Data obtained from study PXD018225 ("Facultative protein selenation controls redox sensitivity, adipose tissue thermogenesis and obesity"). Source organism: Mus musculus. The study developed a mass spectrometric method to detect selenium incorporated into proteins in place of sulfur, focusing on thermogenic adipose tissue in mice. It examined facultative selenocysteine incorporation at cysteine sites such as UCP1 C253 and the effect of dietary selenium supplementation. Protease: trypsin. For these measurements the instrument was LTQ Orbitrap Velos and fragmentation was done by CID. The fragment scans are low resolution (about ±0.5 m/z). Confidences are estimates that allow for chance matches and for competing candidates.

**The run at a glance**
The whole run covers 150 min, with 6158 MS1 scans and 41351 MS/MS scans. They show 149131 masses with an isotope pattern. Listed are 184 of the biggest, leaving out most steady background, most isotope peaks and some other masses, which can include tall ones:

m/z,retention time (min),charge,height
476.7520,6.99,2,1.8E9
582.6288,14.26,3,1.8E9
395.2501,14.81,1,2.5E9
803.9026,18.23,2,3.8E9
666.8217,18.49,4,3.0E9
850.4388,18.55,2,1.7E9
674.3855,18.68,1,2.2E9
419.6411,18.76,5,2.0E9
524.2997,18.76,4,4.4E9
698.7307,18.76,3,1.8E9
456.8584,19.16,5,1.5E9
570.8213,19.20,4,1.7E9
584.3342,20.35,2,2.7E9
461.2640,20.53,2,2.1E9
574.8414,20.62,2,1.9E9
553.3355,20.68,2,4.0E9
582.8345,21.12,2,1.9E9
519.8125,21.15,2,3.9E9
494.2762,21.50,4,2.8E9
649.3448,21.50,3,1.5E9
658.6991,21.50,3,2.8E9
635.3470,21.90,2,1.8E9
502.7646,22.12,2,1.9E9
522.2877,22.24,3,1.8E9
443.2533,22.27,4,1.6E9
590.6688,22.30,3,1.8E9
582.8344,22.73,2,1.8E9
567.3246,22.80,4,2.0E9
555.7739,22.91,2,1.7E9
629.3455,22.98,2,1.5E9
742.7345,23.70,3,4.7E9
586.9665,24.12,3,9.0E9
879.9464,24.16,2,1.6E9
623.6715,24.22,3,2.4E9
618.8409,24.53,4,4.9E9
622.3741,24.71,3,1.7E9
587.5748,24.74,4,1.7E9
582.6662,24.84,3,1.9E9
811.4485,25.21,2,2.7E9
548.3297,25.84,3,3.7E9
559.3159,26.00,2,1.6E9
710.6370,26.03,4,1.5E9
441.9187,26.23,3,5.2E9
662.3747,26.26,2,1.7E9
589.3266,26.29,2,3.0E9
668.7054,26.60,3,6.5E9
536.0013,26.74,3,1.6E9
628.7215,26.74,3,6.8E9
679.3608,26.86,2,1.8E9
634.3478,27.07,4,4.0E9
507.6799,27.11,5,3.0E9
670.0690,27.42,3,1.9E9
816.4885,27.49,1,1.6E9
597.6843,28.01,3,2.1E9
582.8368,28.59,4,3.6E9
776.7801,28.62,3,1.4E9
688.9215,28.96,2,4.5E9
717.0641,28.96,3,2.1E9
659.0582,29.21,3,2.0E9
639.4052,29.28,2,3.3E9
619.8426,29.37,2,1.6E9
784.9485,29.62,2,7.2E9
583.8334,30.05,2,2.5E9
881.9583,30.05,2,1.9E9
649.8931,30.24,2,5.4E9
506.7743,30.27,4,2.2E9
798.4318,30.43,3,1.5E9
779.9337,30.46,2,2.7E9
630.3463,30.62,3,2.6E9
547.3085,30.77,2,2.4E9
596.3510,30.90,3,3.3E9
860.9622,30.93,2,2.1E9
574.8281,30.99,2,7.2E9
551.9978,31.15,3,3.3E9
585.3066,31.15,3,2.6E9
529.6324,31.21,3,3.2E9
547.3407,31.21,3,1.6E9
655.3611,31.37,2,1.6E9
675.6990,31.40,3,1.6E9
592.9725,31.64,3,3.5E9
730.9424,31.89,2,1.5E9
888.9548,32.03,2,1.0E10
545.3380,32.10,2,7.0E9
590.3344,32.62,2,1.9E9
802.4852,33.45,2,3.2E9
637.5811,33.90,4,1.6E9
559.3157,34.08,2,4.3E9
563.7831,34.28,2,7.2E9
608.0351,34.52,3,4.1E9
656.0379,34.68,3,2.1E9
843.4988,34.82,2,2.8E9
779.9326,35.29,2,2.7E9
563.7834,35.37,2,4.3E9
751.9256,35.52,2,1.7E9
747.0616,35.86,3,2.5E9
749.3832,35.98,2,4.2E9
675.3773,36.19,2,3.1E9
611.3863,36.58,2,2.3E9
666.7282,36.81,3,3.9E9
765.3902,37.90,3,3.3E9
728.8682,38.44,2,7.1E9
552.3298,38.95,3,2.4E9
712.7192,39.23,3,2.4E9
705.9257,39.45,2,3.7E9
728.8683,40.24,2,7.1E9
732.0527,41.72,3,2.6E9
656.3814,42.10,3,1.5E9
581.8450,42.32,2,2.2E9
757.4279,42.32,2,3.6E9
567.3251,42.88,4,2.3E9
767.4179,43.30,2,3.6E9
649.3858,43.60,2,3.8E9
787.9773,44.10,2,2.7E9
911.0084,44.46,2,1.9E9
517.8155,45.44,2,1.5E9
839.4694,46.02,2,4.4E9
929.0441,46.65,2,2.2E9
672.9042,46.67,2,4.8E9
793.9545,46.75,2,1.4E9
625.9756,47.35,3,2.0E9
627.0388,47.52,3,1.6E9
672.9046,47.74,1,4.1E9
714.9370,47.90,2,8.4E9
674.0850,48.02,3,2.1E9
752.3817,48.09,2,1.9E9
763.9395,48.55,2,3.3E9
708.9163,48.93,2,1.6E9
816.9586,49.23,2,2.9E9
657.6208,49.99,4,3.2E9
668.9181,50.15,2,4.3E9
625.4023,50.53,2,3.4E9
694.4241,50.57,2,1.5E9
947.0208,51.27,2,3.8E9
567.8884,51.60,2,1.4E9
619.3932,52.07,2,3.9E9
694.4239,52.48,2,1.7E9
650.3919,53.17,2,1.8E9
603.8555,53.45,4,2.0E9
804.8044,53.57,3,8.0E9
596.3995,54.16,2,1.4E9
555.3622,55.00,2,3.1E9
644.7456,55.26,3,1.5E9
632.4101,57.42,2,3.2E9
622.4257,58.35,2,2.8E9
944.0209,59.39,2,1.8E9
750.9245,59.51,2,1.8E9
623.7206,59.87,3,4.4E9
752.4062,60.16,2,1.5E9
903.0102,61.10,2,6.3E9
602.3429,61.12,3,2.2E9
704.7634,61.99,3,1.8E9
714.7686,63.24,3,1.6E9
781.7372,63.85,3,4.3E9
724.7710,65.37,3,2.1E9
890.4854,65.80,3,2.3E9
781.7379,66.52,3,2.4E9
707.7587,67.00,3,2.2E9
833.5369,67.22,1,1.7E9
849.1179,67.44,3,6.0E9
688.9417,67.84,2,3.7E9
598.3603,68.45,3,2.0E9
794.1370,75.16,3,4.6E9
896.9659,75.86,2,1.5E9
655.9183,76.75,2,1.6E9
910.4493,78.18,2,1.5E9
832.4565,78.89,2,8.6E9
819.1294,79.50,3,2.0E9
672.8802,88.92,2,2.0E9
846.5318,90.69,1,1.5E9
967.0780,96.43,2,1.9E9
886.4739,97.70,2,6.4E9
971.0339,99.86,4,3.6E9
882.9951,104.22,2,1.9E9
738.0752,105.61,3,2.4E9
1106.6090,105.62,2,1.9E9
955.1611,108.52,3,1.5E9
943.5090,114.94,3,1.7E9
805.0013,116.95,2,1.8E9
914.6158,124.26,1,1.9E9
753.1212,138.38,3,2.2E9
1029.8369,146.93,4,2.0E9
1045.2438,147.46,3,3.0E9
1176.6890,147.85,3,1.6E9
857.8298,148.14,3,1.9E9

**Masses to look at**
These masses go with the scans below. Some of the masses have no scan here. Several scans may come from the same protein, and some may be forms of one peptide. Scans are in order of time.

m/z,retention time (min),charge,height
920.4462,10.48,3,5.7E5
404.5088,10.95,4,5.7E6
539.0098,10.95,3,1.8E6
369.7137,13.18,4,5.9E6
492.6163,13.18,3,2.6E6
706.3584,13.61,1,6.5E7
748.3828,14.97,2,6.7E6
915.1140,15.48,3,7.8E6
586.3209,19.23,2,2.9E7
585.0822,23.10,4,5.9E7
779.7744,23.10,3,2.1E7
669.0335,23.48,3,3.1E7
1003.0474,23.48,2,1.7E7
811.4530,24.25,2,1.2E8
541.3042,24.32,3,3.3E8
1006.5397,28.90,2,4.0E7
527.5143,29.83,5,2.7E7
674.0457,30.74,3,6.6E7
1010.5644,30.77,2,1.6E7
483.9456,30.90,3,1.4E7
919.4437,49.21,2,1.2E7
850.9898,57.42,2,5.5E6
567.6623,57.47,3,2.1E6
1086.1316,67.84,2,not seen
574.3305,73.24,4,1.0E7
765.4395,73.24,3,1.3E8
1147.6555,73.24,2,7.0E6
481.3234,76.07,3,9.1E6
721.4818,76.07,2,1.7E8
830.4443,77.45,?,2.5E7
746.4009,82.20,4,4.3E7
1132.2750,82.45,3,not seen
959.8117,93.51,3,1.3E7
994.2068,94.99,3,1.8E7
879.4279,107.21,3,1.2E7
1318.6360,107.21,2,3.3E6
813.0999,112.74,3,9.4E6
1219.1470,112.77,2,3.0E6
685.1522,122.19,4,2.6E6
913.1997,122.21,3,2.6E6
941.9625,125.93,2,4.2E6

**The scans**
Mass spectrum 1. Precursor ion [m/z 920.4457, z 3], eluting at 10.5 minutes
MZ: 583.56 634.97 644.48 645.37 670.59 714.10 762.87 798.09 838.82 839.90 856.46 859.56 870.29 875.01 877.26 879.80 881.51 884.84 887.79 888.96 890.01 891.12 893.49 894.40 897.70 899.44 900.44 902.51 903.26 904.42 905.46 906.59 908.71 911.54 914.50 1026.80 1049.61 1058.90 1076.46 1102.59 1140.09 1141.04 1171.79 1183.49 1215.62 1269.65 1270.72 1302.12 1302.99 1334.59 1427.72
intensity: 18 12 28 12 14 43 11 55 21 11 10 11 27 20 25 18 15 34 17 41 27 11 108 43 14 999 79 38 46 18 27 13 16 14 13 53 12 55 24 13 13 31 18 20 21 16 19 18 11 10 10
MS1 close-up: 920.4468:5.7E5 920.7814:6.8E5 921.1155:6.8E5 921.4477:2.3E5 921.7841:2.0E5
Best candidate: [+229.1629]-TSPEPQRENASPAPGTTAEEAM[+15.9949]SR (confidence 90%)
Assignments:
y8-NH3	893.49
b13²⁺	798.09
y8-NH3 M+1	894.40
b11²⁺	714.10
b4	644.48
b15²⁺	875.01
b4 M+1	645.37

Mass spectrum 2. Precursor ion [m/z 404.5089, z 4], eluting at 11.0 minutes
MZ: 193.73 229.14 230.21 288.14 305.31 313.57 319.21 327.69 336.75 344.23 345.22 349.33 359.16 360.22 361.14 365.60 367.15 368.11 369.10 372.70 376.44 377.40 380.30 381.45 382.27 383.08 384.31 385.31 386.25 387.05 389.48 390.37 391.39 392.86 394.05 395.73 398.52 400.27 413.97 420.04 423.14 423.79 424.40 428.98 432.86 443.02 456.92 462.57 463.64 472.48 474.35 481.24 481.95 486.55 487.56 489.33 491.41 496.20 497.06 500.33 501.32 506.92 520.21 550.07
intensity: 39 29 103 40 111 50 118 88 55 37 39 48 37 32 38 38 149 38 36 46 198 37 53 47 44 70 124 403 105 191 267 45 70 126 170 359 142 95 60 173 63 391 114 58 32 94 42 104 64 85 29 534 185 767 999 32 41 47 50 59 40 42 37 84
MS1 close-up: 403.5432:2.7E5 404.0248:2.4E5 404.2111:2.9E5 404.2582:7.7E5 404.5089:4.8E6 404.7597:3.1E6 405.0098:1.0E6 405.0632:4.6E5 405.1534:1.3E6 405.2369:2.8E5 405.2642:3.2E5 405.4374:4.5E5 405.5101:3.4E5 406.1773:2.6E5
Best candidate: [+229.1629]-RMHDIK[+229.1629]K[+229.1629] (confidence 99%)
Assignments:
y4²⁺	481.24
b4²⁺	385.31
y3²⁺	423.79
y1 or b4-H2O²⁺	376.44
y5³⁺ or y2²⁺	367.15
prec-H2O⁴⁺	400.27
b3²⁺	327.69
y5²⁺	550.07

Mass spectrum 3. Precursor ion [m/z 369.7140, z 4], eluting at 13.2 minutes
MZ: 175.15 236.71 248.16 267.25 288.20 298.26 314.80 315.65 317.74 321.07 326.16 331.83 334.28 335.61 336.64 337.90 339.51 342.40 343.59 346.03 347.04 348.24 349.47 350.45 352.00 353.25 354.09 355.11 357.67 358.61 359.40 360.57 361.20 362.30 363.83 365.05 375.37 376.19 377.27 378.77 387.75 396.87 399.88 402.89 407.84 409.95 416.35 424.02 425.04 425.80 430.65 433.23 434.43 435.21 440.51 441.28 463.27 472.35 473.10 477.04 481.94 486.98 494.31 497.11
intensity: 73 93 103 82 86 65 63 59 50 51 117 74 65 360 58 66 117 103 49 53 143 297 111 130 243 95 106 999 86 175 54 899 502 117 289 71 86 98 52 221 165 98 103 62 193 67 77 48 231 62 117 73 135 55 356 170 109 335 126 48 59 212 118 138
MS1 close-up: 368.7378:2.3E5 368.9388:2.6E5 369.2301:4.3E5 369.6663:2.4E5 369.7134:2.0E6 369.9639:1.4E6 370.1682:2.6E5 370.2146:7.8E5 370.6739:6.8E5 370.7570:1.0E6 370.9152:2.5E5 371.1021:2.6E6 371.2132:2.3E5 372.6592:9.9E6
Best candidate: [+229.1629]-FREGERPSLR (confidence 98%)
Assignments:
b4²⁺	360.57
b6³⁺	335.61
y4 or y8²⁺	472.35
y7²⁺	407.84
y3	375.37
y2	288.20
y1	175.15

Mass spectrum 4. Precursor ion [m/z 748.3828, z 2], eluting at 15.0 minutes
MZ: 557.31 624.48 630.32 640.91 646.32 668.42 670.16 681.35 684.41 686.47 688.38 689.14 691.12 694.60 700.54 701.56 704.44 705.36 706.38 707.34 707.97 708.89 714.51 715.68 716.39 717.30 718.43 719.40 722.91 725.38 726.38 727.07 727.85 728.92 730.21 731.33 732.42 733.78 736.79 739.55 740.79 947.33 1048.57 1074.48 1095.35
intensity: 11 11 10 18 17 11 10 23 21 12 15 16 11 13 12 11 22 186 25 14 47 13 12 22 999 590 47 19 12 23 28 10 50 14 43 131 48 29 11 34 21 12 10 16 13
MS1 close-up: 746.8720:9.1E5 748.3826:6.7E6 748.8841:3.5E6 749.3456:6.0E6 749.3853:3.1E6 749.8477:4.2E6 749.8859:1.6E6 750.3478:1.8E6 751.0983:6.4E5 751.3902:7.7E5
Best candidate: [+229.1629]-QM[+15.9949]LSNQTSWR (confidence 90%)
Assignments:
b4	705.36
prec-H2O²⁺	739.55
b4 M+1	706.38

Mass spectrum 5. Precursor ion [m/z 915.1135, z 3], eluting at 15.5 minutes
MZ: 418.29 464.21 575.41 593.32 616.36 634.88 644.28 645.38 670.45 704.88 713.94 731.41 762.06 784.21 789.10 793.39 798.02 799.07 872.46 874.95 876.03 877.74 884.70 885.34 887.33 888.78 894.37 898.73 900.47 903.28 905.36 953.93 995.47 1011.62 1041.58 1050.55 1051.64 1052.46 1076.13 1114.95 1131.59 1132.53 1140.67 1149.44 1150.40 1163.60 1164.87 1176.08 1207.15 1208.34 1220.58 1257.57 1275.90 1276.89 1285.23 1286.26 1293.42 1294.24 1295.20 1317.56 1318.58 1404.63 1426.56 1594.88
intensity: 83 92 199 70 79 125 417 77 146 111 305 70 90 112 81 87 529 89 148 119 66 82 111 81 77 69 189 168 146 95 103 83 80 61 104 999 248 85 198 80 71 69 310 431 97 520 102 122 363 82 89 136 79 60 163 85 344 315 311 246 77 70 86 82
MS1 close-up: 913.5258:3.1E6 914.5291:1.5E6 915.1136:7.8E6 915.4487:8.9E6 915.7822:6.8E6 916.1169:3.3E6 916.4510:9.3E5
Against scan 1, this peptide measures about 16.00 Da lighter. Shared peaks include scan 1's b4, b11²⁺, b13²⁺ and b15²⁺.
Best candidate: [+229.1629]-TSPEPQRENASPAPGTTAEEAMSR (confidence 99%)
Assignments:
y20²⁺	1050.55
b13²⁺	798.02
y22²⁺	1163.60
y11	1149.44
b4	644.28
y23²⁺	1207.15
b20²⁺	1140.67
b11²⁺	713.94
y13	1317.56
b19²⁺	1076.13
y8	894.37
b23²⁺	1285.23
b10²⁺	670.45
b9²⁺	634.88
b21²⁺	1176.08
b15²⁺	874.95
y20-H2O²⁺	1041.58
y11 M+1	1150.40
y4	464.21
y12	1220.58
y7	793.39
b11	1426.56
b2	418.29
b13	1594.88
b13-H2O²⁺	789.10
y21²⁺	1114.95
y9	995.47
a4	616.36
b4 M+1	645.38
y13 M+1	1318.58
y5	593.32
y14	1404.63
b18²⁺	1011.62

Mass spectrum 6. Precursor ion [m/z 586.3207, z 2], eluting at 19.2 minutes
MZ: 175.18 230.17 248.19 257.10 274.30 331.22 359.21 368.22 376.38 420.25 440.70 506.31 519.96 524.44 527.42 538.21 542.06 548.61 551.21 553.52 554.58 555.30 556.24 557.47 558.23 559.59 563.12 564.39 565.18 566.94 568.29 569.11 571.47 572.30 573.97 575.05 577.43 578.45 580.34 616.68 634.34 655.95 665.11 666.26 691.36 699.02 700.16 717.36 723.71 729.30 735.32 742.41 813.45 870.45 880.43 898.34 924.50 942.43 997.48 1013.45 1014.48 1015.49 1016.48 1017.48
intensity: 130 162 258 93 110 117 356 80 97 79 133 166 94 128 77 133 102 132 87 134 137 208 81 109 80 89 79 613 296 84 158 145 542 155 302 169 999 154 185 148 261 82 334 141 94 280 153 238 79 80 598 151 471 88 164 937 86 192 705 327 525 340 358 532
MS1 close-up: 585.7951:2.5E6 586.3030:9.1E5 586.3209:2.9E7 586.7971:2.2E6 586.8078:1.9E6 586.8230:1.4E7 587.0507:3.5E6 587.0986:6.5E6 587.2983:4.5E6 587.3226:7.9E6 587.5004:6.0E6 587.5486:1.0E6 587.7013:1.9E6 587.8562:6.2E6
Best candidate: [+229.1629]-EFQTYVR (confidence 99%)
Assignments:
prec-H2O²⁺	577.43
b5	898.34
b6	997.48
b4	735.32
y6	813.45
b1	359.21
b3	634.34
b4-H2O	717.36
b2	506.31
b5-H2O	880.43
y4	538.21
y1	175.18
a1	331.22
y2	274.30
a5	870.45
y3-NH3	420.25

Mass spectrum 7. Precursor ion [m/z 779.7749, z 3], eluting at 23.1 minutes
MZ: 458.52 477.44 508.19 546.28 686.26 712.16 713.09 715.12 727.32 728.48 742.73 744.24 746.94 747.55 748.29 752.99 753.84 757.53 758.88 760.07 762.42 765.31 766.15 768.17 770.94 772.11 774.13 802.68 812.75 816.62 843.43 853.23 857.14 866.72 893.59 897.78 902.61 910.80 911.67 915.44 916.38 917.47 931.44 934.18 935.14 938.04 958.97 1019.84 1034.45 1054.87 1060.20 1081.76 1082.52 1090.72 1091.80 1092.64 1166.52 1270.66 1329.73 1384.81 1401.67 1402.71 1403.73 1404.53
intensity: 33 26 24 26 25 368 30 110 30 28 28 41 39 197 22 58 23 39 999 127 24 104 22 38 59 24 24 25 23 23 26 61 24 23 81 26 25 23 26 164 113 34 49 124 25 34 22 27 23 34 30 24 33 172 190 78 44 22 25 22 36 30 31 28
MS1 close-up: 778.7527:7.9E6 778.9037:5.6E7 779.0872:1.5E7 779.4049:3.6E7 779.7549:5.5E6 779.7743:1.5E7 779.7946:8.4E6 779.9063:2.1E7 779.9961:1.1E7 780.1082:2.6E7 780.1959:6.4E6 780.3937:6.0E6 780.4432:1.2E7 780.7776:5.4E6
Best candidate: [+229.1629]-MRPWDYPAK[+229.1629]QETK[+229.1629] (confidence 90%)
Assignments:
y8²⁺	712.16
y5	1091.80
b5	915.44
b5 M+1	916.38
y5 M+1	1092.64
y2	477.44
b9²⁺	802.68
b10²⁺	866.72

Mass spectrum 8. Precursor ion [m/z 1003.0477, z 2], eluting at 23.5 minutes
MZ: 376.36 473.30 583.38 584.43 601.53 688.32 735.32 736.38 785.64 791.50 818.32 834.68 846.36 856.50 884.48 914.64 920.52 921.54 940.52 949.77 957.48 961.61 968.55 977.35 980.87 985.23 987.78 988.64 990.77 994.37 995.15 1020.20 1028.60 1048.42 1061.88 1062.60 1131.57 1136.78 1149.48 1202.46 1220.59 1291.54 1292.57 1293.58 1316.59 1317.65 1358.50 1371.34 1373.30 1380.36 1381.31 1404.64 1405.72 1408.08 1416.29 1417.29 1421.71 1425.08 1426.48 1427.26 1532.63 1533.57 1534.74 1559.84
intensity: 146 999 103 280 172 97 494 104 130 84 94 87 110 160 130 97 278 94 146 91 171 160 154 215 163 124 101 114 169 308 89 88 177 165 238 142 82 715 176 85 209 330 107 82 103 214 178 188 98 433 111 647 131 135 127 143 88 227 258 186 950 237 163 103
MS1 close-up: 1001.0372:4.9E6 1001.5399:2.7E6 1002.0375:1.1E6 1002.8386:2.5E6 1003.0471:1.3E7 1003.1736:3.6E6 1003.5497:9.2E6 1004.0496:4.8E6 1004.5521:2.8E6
Best candidate: [+229.1629]-SEGANGTMATAAIQPK[+229.1629] (confidence 99%)
Assignments:
y2	473.30
b14	1532.63
b13	1404.64
b12	1291.54
prec-H2O²⁺	994.37
b14 M+1	1533.57
b8	977.35
y11	1317.65
b11	1220.59
y8	1028.60
b10	1149.48
y7	957.48
b9	1048.42
y6	856.50
y7-NH3	940.52
y1	376.36
b13 M+1	1405.72
b7	846.36
b12 M+1	1292.57
y14	1559.84
y3-H2O	583.38
b5	688.32
a7	818.32
b11-H2O	1202.46
b10-H2O	1131.57

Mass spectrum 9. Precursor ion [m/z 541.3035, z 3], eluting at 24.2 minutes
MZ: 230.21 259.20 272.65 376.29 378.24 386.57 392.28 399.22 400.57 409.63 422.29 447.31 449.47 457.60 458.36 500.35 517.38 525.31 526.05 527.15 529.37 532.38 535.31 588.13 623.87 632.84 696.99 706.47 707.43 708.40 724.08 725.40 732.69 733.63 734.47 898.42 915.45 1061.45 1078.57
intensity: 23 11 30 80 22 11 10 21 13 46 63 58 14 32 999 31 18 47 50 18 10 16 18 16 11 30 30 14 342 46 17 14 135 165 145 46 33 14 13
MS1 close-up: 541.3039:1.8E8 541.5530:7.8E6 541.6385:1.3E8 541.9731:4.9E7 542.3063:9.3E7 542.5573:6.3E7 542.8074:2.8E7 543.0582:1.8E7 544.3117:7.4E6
Best candidate: [+229.1629]-MRPWDYPAK[+229.1629] (confidence 99%)
Assignments:
b5²⁺	458.36
y4	707.43
y1	376.29
y2	447.31
y4 M+1	708.40
b5-NH3	898.42
b5	915.45
b2-NH3	500.35
y3²⁺	272.65
b6	1078.57

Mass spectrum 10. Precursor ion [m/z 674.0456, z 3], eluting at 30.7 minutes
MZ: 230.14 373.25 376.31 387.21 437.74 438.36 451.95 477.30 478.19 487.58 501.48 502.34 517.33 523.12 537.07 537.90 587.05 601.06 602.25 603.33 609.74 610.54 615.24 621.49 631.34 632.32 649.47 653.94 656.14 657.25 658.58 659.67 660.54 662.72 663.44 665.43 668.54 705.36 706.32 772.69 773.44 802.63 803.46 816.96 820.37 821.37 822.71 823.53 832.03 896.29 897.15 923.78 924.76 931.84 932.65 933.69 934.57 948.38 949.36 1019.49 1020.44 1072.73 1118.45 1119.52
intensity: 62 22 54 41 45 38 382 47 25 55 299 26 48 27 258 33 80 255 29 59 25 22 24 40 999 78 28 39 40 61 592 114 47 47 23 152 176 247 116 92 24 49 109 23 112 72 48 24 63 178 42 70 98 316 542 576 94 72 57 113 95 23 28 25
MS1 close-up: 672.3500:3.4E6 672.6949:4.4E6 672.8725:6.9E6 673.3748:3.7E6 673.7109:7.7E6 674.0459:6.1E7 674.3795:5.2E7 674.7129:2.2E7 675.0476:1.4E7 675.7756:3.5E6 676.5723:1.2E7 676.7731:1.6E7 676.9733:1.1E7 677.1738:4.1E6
Best candidate: [+229.1629]-WK[+229.1629]EVAQDC[+125.0477]TK[+229.1629] (confidence 99%)
Assignments:
b7²⁺	658.58
b3²⁺	451.95
b4²⁺ or y6-H2O²⁺	501.48
b5²⁺	537.07
b6²⁺	601.06
y3	705.36
y3 M+1	706.32
y6	1019.49
y4	820.37
b8²⁺	772.69
y5	948.38
y4 M+1	821.37
y1	376.31
y2	477.30
y7	1118.45
y7 M+1	1119.52
b5	1072.73

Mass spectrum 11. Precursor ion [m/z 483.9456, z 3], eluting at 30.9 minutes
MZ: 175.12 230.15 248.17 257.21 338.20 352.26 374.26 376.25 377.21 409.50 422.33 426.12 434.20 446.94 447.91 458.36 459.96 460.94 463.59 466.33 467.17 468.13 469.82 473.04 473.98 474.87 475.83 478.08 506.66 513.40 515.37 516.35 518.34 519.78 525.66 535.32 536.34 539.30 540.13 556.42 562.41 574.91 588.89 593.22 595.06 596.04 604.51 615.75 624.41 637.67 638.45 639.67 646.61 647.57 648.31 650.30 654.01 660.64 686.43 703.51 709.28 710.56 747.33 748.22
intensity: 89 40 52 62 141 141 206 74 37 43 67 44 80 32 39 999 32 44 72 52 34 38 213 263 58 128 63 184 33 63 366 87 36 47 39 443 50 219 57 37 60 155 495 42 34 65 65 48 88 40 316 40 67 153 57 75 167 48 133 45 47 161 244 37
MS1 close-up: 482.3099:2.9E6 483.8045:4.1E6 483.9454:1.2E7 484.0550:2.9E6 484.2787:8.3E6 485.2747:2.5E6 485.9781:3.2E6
Best candidate: [+229.1629]-RGLFPDNFVR (confidence 99%)
Assignments:
b6²⁺	458.36
b8²⁺	588.89
y4	535.32
b7²⁺	515.37
b9²⁺	638.45
y6	747.33
b3-NH3	539.30
y6²⁺	374.26
prec-H2O³⁺	478.08
b4²⁺	352.26
b4-NH3	686.43
y1	175.12
y5	650.30
b3-NH3 M+1	540.13
y4 M+1	536.34
b4	703.51
b3	556.42
y6 M+1	748.22

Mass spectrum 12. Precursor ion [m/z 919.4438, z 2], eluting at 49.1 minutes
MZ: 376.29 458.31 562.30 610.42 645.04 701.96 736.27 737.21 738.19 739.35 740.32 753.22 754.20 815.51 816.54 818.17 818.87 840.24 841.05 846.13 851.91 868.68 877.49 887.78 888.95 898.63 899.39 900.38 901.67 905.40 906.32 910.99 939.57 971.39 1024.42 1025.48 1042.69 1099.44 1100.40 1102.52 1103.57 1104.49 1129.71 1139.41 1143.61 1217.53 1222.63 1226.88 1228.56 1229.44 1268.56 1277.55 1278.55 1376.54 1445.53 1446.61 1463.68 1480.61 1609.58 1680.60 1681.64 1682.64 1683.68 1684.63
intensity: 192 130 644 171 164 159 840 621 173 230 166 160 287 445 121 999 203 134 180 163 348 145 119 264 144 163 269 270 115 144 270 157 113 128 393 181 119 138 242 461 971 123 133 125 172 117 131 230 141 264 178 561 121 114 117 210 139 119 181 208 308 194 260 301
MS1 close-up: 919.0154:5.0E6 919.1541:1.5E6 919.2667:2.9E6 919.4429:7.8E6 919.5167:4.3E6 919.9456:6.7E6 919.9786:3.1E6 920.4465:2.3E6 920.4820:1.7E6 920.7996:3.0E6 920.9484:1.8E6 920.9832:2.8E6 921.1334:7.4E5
Best candidate: [+229.1629]-YC[+125.0477]DYAEEFSK[+229.1629] (confidence 99%)
Assignments:
b3	736.27
y7	1102.52
b4	899.39
y4	739.35
y1	376.29
y3	610.42
b7	1228.56
b6	1099.44
y8	1217.53
y9	1445.53
y6	939.57

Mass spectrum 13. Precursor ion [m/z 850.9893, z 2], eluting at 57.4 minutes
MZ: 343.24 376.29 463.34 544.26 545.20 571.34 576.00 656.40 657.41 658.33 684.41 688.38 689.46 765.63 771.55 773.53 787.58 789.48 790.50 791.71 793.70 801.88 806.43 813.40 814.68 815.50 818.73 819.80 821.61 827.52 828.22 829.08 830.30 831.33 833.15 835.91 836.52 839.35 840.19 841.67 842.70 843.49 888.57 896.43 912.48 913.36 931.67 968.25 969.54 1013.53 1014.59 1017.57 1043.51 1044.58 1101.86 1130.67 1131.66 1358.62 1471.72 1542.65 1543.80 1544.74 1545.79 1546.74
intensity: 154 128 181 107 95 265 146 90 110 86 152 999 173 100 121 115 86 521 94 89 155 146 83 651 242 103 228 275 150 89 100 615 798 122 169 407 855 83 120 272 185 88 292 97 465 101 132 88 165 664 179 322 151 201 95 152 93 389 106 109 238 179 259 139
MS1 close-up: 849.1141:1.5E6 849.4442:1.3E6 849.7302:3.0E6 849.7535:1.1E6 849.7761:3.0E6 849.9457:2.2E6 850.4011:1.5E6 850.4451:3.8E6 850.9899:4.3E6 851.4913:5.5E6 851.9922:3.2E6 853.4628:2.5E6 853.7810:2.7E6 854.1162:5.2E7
Best candidate: [+229.1629]-LC[+125.0477]IEVTPQSK[+229.1629] (confidence 99%)
Assignments:
y4	688.38
b6	1013.53
b4	813.40
y5	789.48
b5	912.48
y9	1358.62
y7	1017.57
y6	888.57
b2	571.34
y2	463.34
b6 M+1	1014.59
y4 M+1	689.46
b1	343.24
y8	1130.67
b3	684.41
y1	376.29
b5 M+1	913.36
y5 M+1	790.50
y8 M+1	1131.66
a3	656.40

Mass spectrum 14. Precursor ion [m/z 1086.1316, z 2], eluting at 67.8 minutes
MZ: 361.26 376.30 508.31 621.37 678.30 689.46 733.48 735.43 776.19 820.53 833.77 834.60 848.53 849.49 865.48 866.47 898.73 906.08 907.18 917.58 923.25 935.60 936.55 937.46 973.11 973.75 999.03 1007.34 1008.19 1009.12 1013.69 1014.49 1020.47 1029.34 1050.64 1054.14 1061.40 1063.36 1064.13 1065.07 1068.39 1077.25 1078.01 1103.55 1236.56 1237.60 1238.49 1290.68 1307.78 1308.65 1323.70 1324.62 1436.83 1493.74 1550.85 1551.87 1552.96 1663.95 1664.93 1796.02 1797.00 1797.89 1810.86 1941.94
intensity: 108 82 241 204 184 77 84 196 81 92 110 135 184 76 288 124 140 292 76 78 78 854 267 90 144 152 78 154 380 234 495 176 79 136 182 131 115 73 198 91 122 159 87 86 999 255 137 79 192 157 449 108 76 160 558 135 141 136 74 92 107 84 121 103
Best candidate: [+229.1629]-MFIGGLSWDTTK[+229.1629]K[+229.1629] (confidence 99%)
Assignments:
y6 or b9	1236.56
y4	935.60
y10	1550.85
y7	1323.70
y12²⁺	906.08
y4 M+1	936.55
b2	508.31
b3	621.37
b5	735.43
b4	678.30
b6	848.53
y5	1050.64
y9	1493.74
prec-H2O²⁺	1077.25
b12²⁺	898.73
y11	1663.95
y3	834.60
y10 M+1	1551.87
y12	1810.86
b1	361.26
y7 M+1	1324.62
b12 M+1	1797.00
b12	1796.02
b8-H2O	1103.55
y2	733.48
y1	376.30
y10²⁺	776.19
b6 M+1	849.49
y8	1436.83
y11 M+1	1664.93

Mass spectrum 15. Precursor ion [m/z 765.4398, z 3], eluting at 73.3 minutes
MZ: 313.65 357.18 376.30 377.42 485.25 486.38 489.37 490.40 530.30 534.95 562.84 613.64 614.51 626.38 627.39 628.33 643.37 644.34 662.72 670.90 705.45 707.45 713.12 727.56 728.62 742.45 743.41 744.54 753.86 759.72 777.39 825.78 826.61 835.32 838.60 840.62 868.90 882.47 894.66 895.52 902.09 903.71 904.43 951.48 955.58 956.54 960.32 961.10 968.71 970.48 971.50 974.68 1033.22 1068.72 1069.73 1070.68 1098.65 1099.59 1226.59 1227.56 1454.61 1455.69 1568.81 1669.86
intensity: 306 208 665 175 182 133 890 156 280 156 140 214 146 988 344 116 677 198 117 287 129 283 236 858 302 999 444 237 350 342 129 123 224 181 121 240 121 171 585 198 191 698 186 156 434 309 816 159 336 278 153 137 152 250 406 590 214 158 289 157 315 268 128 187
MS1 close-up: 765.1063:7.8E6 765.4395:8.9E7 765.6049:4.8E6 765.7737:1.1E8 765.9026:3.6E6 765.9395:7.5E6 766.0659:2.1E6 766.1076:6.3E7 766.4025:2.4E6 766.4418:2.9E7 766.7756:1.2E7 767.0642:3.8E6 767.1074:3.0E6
Best candidate: [+229.1629]-TQAIVC[+125.0477]QQLDLTHLK[+229.1629] (confidence 99%)
Assignments:
b5	742.45
y3	626.38
y2	489.37
y4	727.56
b14²⁺	960.32
b13²⁺	903.71
b4	643.37
y1	376.30
b13-H2O²⁺	894.66
b5 M+1	743.41
y6	955.58
y3 M+1	627.39
prec-H2O³⁺	759.72
b10	1454.61
y6 M+1	956.54
y3²⁺	313.65
y4 M+1	728.62
b8	1226.59
b3	530.30
b6	970.48
b10 M+1	1455.69
y7	1068.72
y5	840.62
y11²⁺	826.61
b7	1098.65
y7³⁺	357.18
b4 M+1	644.34
b12²⁺	835.32
y1 M+1	377.42
b7 M+1	1099.59
b8 M+1	1227.56
y2 M+1	490.40
y7²⁺	534.95
b14-NH3²⁺ or b14-H2O²⁺	951.48
b6 M+1	971.50
y10²⁺	777.39
y9²⁺	662.72

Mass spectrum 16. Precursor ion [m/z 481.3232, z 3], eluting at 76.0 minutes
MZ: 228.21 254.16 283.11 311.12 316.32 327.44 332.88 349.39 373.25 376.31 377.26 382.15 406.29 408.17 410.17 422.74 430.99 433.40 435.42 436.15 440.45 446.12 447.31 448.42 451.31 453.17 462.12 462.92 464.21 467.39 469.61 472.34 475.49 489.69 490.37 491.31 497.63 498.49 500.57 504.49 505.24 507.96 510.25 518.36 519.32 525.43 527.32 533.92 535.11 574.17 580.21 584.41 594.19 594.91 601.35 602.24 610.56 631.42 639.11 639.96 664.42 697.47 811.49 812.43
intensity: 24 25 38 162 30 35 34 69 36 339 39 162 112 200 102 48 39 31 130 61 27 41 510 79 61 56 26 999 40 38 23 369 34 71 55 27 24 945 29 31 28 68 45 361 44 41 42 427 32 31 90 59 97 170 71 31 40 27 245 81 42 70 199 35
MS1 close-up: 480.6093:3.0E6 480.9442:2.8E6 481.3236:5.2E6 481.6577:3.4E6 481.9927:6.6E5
Best candidate: [+229.1629]-LQILNLAAK[+229.1629] (confidence 99%)
Assignments:
b6²⁺	462.92
b7²⁺	498.49
y2	447.31
b8²⁺	533.92
y3	518.36
y1	376.31
b5	811.49
b5²⁺	406.29
y2 M+1	448.42
b4	697.47
b3	584.41
y3 M+1	519.32
y1 M+1	377.26
y5²⁺	373.25
b5 M+1	812.43
y4	631.42

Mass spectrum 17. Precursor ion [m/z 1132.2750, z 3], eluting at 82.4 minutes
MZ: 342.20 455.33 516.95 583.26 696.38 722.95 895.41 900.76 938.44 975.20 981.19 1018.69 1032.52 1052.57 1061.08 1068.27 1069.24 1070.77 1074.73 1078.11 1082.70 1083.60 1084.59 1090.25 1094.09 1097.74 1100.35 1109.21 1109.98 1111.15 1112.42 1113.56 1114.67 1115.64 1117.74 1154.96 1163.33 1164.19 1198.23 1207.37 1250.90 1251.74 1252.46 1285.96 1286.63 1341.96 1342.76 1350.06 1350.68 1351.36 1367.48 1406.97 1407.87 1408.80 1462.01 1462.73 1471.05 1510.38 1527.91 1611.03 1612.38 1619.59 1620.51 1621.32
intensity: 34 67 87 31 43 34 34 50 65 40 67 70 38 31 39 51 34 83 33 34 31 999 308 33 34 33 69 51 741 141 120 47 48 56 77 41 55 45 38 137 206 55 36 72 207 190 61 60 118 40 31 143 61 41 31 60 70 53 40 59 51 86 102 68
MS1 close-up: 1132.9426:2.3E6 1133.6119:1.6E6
Best candidate: C[+125.0477]LLQIQASSGENK[+229.1629]YSGTLDC[+125.0477]AK[+229.1629]K[+229.1629] (confidence 99%)
Assignments:
y17²⁺	1286.63
y16²⁺	1250.90
y19²⁺	1406.97
y15²⁺	1207.37
y18²⁺	1350.68
y4²⁺	516.95
y12²⁺	1070.77
y20²⁺	1471.05
b3	455.33
b22²⁺	1510.38
b17²⁺	1068.27
b5	696.38
y4	1032.52
b7	895.41
b2	342.20
b9-NH3	1052.57
b4	583.26

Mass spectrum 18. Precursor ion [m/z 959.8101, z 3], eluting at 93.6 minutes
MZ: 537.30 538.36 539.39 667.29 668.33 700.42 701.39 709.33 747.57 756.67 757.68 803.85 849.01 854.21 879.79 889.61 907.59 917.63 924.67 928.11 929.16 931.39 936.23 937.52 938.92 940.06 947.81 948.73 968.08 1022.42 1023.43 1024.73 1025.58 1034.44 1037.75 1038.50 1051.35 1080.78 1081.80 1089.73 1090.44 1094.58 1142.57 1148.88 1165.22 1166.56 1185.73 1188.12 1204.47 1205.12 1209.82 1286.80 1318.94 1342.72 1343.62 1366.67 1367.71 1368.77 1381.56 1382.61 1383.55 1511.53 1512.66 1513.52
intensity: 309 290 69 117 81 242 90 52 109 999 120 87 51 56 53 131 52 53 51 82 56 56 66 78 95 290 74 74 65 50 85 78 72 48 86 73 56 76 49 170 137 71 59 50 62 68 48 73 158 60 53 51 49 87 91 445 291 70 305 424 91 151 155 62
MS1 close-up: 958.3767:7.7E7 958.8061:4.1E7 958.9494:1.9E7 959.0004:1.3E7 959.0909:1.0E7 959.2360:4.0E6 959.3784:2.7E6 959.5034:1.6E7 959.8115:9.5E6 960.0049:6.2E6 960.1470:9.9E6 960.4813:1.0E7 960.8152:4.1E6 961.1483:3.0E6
Best candidate: [+229.1629]-LQTQPPSLSGQPPMYSGTLDC[+125.0477]FR (confidence 90%)
Assignments:
y12²⁺	756.67
b11	1366.67
b11 M+1	1367.71
y16-H2O²⁺	940.06
b4	700.42
y19²⁺	1089.73
y21²⁺	1204.47
y12 M+1	1512.66
y12	1511.53
b4 M+1	701.39
y8	1023.43
b15²⁺	928.11
b8	1094.58
y7	936.23
y14²⁺	849.01

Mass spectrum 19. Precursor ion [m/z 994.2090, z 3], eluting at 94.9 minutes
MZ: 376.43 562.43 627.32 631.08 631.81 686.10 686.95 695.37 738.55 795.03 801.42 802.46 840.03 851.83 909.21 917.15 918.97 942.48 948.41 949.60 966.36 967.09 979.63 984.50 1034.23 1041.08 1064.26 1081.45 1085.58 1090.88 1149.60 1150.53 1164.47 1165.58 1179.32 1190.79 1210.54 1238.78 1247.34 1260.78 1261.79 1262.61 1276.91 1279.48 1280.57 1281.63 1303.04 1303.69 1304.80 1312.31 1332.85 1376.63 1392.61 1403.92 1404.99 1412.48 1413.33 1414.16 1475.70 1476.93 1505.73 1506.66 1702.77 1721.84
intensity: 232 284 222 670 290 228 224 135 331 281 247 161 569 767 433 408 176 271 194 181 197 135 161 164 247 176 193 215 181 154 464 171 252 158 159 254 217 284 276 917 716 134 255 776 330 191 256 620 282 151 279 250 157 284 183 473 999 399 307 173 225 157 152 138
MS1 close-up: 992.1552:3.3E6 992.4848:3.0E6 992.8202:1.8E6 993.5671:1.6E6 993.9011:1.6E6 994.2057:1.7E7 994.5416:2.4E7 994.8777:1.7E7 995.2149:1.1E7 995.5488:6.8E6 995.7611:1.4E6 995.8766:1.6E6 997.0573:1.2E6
Best candidate: [+229.1629]-SYFSSFTDDIISQPMLK[+229.1629]GEK[+229.1629] (confidence 99%)
Assignments:
y7	1260.78
b9	1279.48
y11²⁺ or b13-H2O²⁺	851.83
y7 M+1	1261.79
y7²⁺	631.08
y12²⁺	909.21
y9²⁺	738.55
b9 M+1	1280.57
y9	1475.70
y3	562.43
b18²⁺	1238.78
y10²⁺	795.03
y19²⁺	1332.85
b19²⁺	1303.04
b8	1164.47
b5	801.42
y1	376.43
b11	1505.73
b3	627.32
b17²⁺	1210.54
b6	948.41
b5 M+1	802.46
b8 M+1	1165.58
b11 M+1	1506.66
b10	1392.61
y15²⁺	1090.88
b13-H2O	1702.77

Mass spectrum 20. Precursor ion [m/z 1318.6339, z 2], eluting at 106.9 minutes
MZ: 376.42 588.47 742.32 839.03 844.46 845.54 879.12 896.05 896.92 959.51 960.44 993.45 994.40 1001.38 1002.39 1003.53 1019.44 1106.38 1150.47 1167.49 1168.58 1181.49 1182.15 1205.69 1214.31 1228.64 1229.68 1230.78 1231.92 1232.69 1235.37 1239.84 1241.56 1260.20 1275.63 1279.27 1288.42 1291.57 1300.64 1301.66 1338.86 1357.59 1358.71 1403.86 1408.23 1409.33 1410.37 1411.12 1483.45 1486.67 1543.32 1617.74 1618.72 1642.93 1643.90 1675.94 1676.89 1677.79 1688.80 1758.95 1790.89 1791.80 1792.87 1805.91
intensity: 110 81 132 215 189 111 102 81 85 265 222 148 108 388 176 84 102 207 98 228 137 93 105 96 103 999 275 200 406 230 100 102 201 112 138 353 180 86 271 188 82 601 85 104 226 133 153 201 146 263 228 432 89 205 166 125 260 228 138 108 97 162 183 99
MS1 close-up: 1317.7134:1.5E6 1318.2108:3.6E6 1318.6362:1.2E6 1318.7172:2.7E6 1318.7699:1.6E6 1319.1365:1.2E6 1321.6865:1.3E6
Best candidate: [+42.0106]-MEPSDSASTAMEEPDSLEVLVK[+229.1629] (confidence 90%)
Assignments:
y9	1228.64
y10	1357.59
y12	1617.74
y21²⁺	1231.92
b10-H2O	1001.38
b12	1279.27
y9 M+1	1229.68
y11	1486.67
y20²⁺	1167.49
b13	1408.23
b10-H2O M+1	1002.39
y13	1688.80
b13 M+1	1409.33
y12 M+1	1618.72
y10 M+1	1358.71

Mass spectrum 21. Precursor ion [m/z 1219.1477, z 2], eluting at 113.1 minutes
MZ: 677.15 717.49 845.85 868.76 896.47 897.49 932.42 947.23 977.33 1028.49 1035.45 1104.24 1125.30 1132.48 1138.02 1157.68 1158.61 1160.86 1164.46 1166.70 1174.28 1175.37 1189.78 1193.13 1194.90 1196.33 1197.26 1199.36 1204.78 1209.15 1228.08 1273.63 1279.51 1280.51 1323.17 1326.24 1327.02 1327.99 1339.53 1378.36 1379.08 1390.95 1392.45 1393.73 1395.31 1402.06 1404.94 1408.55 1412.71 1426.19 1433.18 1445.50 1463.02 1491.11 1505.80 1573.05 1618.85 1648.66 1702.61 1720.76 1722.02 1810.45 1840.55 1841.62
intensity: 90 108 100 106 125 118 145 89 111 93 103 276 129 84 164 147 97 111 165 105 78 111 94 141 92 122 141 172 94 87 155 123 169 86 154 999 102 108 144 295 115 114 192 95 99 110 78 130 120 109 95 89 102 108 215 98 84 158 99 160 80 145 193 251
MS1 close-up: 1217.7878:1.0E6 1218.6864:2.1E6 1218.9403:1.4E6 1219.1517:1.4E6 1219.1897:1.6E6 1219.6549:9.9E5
Compared with scan 19, the neutral mass is about 543.32 Da lighter. Recurring here: that scan's b8, b9 and b10. Shifted by that mass: that scan's y7 to 717.49 (y4 here), y9 to 932.42 (y6 here).
Best candidate: [+229.1629]-SYFSSFTDDIISQPMLK[+229.1629] (confidence 90%)
Assignments:
b10	1392.45
b9	1279.51
b8	1164.46
b13	1720.76
y6	932.42
y9	1273.63
y4	717.49
y8	1158.61
y7-NH3	1028.49
b9 M+1	1280.51

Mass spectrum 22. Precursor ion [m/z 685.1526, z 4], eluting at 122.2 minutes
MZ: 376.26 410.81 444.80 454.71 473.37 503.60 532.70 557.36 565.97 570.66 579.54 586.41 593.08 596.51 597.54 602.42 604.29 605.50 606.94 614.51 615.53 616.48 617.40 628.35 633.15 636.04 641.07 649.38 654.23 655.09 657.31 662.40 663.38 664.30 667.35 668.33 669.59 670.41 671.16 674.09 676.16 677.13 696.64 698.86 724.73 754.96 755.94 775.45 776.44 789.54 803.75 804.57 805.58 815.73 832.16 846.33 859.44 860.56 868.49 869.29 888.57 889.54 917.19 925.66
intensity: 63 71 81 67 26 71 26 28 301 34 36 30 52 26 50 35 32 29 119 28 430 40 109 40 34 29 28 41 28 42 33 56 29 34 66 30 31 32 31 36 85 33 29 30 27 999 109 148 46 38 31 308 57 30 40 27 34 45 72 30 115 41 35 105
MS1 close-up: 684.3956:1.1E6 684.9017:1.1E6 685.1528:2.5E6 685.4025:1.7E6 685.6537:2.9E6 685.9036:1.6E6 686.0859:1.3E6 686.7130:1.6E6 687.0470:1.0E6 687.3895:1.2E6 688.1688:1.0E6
Best candidate: [+229.1629]-TFLALINQVFPAEEDSK[+229.1629]K[+229.1629] (confidence 98%)
Assignments:
y9²⁺	754.96
b9²⁺	615.53
y10²⁺	804.57
b8²⁺	565.97
b5	775.45
b6	888.57
y12³⁺	617.40
y12²⁺	925.66
b6²⁺	444.80
y1	376.26
b4	662.40
b5 M+1	776.44
b6 M+1	889.54
b4 M+1	663.38

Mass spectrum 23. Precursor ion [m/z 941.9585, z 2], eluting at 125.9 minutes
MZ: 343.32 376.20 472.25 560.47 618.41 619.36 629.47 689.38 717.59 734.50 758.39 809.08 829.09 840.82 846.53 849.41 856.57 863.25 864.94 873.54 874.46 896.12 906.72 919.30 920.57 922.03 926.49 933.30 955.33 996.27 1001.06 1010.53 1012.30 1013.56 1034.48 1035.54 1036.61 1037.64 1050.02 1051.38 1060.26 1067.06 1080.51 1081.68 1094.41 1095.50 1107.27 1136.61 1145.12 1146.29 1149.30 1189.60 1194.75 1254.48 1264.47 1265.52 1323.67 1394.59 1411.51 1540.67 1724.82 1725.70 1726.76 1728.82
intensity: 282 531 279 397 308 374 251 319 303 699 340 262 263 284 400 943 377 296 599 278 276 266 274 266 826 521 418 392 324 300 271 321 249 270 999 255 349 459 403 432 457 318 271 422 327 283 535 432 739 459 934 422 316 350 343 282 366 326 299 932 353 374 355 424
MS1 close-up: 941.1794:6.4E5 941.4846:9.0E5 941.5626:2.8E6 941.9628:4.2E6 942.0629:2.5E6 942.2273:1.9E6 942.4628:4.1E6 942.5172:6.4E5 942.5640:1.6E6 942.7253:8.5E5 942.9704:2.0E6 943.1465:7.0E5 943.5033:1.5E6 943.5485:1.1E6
Best candidate: [+229.1629]-IEFDDFEEC[+125.0477]LLR (confidence 99%)
Assignments:
y7	1034.48
b5	849.41
y11	1540.67
b4	734.50
prec-H2O²⁺	933.30
b3	619.36
b8	1254.48
y9	1264.47
y5	758.39
y10	1411.51
y9 M+1	1265.52
b1	343.32
b2	472.25
y7 M+1	1035.54
y4	629.47

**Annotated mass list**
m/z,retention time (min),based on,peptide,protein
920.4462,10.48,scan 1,[+229.1629]-TSPEPQRENASPAPGTTAEEAM[+15.9949]SR,Bag6
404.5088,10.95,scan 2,[+229.1629]-RMHDIK[+229.1629]K[+229.1629],Ndufs5
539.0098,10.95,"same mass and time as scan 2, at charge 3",[+229.1629]-RMHDIK[+229.1629]K[+229.1629],Ndufs5
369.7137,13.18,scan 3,[+229.1629]-FREGERPSLR,Eif3m
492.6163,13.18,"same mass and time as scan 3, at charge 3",[+229.1629]-FREGERPSLR,Eif3m
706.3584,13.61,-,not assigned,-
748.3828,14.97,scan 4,[+229.1629]-QM[+15.9949]LSNQTSWR,Bnip1
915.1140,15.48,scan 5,[+229.1629]-TSPEPQRENASPAPGTTAEEAMSR,Bag6
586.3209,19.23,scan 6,[+229.1629]-EFQTYVR,Ap3b1
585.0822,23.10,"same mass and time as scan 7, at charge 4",[+229.1629]-MRPWDYPAK[+229.1629]QETK[+229.1629],Mrps34
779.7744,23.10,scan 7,[+229.1629]-MRPWDYPAK[+229.1629]QETK[+229.1629],Mrps34
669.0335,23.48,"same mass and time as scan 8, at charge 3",[+229.1629]-SEGANGTMATAAIQPK[+229.1629],Sh3kbp1
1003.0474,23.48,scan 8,[+229.1629]-SEGANGTMATAAIQPK[+229.1629],Sh3kbp1
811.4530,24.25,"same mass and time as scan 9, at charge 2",[+229.1629]-MRPWDYPAK[+229.1629],Mrps34
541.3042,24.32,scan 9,[+229.1629]-MRPWDYPAK[+229.1629],Mrps34
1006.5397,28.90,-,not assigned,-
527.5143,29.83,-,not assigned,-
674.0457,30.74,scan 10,[+229.1629]-WK[+229.1629]EVAQDC[+125.0477]TK[+229.1629],Tomm70
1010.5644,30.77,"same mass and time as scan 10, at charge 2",[+229.1629]-WK[+229.1629]EVAQDC[+125.0477]TK[+229.1629],Tomm70
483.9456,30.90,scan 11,[+229.1629]-RGLFPDNFVR,Sh3kbp1
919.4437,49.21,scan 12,[+229.1629]-YC[+125.0477]DYAEEFSK[+229.1629],Mtmr6
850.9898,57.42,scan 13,[+229.1629]-LC[+125.0477]IEVTPQSK[+229.1629],Abce1
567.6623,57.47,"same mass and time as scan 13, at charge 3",[+229.1629]-LC[+125.0477]IEVTPQSK[+229.1629],Abce1
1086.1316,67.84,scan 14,[+229.1629]-MFIGGLSWDTTK[+229.1629]K[+229.1629],Hnrnpd
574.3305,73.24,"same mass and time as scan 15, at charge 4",[+229.1629]-TQAIVC[+125.0477]QQLDLTHLK[+229.1629],Abce1
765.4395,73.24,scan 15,[+229.1629]-TQAIVC[+125.0477]QQLDLTHLK[+229.1629],Abce1
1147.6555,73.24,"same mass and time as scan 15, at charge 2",[+229.1629]-TQAIVC[+125.0477]QQLDLTHLK[+229.1629],Abce1
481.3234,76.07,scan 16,[+229.1629]-LQILNLAAK[+229.1629],Ap3b1
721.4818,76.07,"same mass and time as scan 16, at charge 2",[+229.1629]-LQILNLAAK[+229.1629],Ap3b1
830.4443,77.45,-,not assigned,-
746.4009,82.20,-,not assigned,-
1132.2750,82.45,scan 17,C[+125.0477]LLQIQASSGENK[+229.1629]YSGTLDC[+125.0477]AK[+229.1629]K[+229.1629],Slc25a20
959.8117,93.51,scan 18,[+229.1629]-LQTQPPSLSGQPPMYSGTLDC[+125.0477]FR,Slc25a20
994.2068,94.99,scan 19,[+229.1629]-SYFSSFTDDIISQPMLK[+229.1629]GEK[+229.1629],Tomm70
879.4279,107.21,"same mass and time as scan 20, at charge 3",[+42.0106]-MEPSDSASTAMEEPDSLEVLVK[+229.1629],Bag6
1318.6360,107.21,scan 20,[+42.0106]-MEPSDSASTAMEEPDSLEVLVK[+229.1629],Bag6
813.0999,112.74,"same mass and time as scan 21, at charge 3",[+229.1629]-SYFSSFTDDIISQPMLK[+229.1629],Tomm70
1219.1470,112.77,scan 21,[+229.1629]-SYFSSFTDDIISQPMLK[+229.1629],Tomm70
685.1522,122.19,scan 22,[+229.1629]-TFLALINQVFPAEEDSK[+229.1629]K[+229.1629],Myo6
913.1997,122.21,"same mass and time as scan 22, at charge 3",[+229.1629]-TFLALINQVFPAEEDSK[+229.1629]K[+229.1629],Myo6
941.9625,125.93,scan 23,[+229.1629]-IEFDDFEEC[+125.0477]LLR,Ndufs5

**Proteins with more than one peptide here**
- Scans 1, 5 and 20: 2 peptides of Large proline-rich protein BAG6 (Bag6, Q9Z1R2). These scans cover residues 1-22 and 985-1008 of its 1154 residues.
- Scans 2 and 23: 2 peptides of NADH dehydrogenase [ubiquinone] iron-sulfur protein 5 (Ndufs5, Q99LY9). These scans cover residues 58-69 and 75-81 of its 106 residues.
- Scans 6 and 16: 2 peptides of AP-3 complex subunit beta-1 (Ap3b1, Q9Z1T1). These scans cover residues 409-415 and 535-543 of its 1105 residues.
- Scans 7 and 9: 2 peptides of Small ribosomal subunit protein mS34 (Mrps34, Q9JIK9). These scans cover residues 198-210 of its 218 residues.
- Scans 8 and 11: 2 peptides of SH3 domain-containing kinase-binding protein 1 (Sh3kbp1, Q8R550). These scans cover residues 45-54 and 237-252 of its 709 residues.
- Scans 10, 19 and 21: 3 peptides of Mitochondrial import receptor subunit TOM70 (Tomm70, Q9CZW5). These scans cover residues 172-181 and 262-281 of its 611 residues.
- Scans 13 and 15: 2 peptides of ATP-binding cassette sub-family E member 1 (Abce1, P61222). These scans cover residues 37-46 and 196-210 of its 599 residues.
- Scans 17 and 18: 2 peptides of Mitochondrial carnitine/acylcarnitine carrier protein (Slc25a20, Q9Z2Z6). These scans cover residues 38-60 and 136-158 of its 301 residues.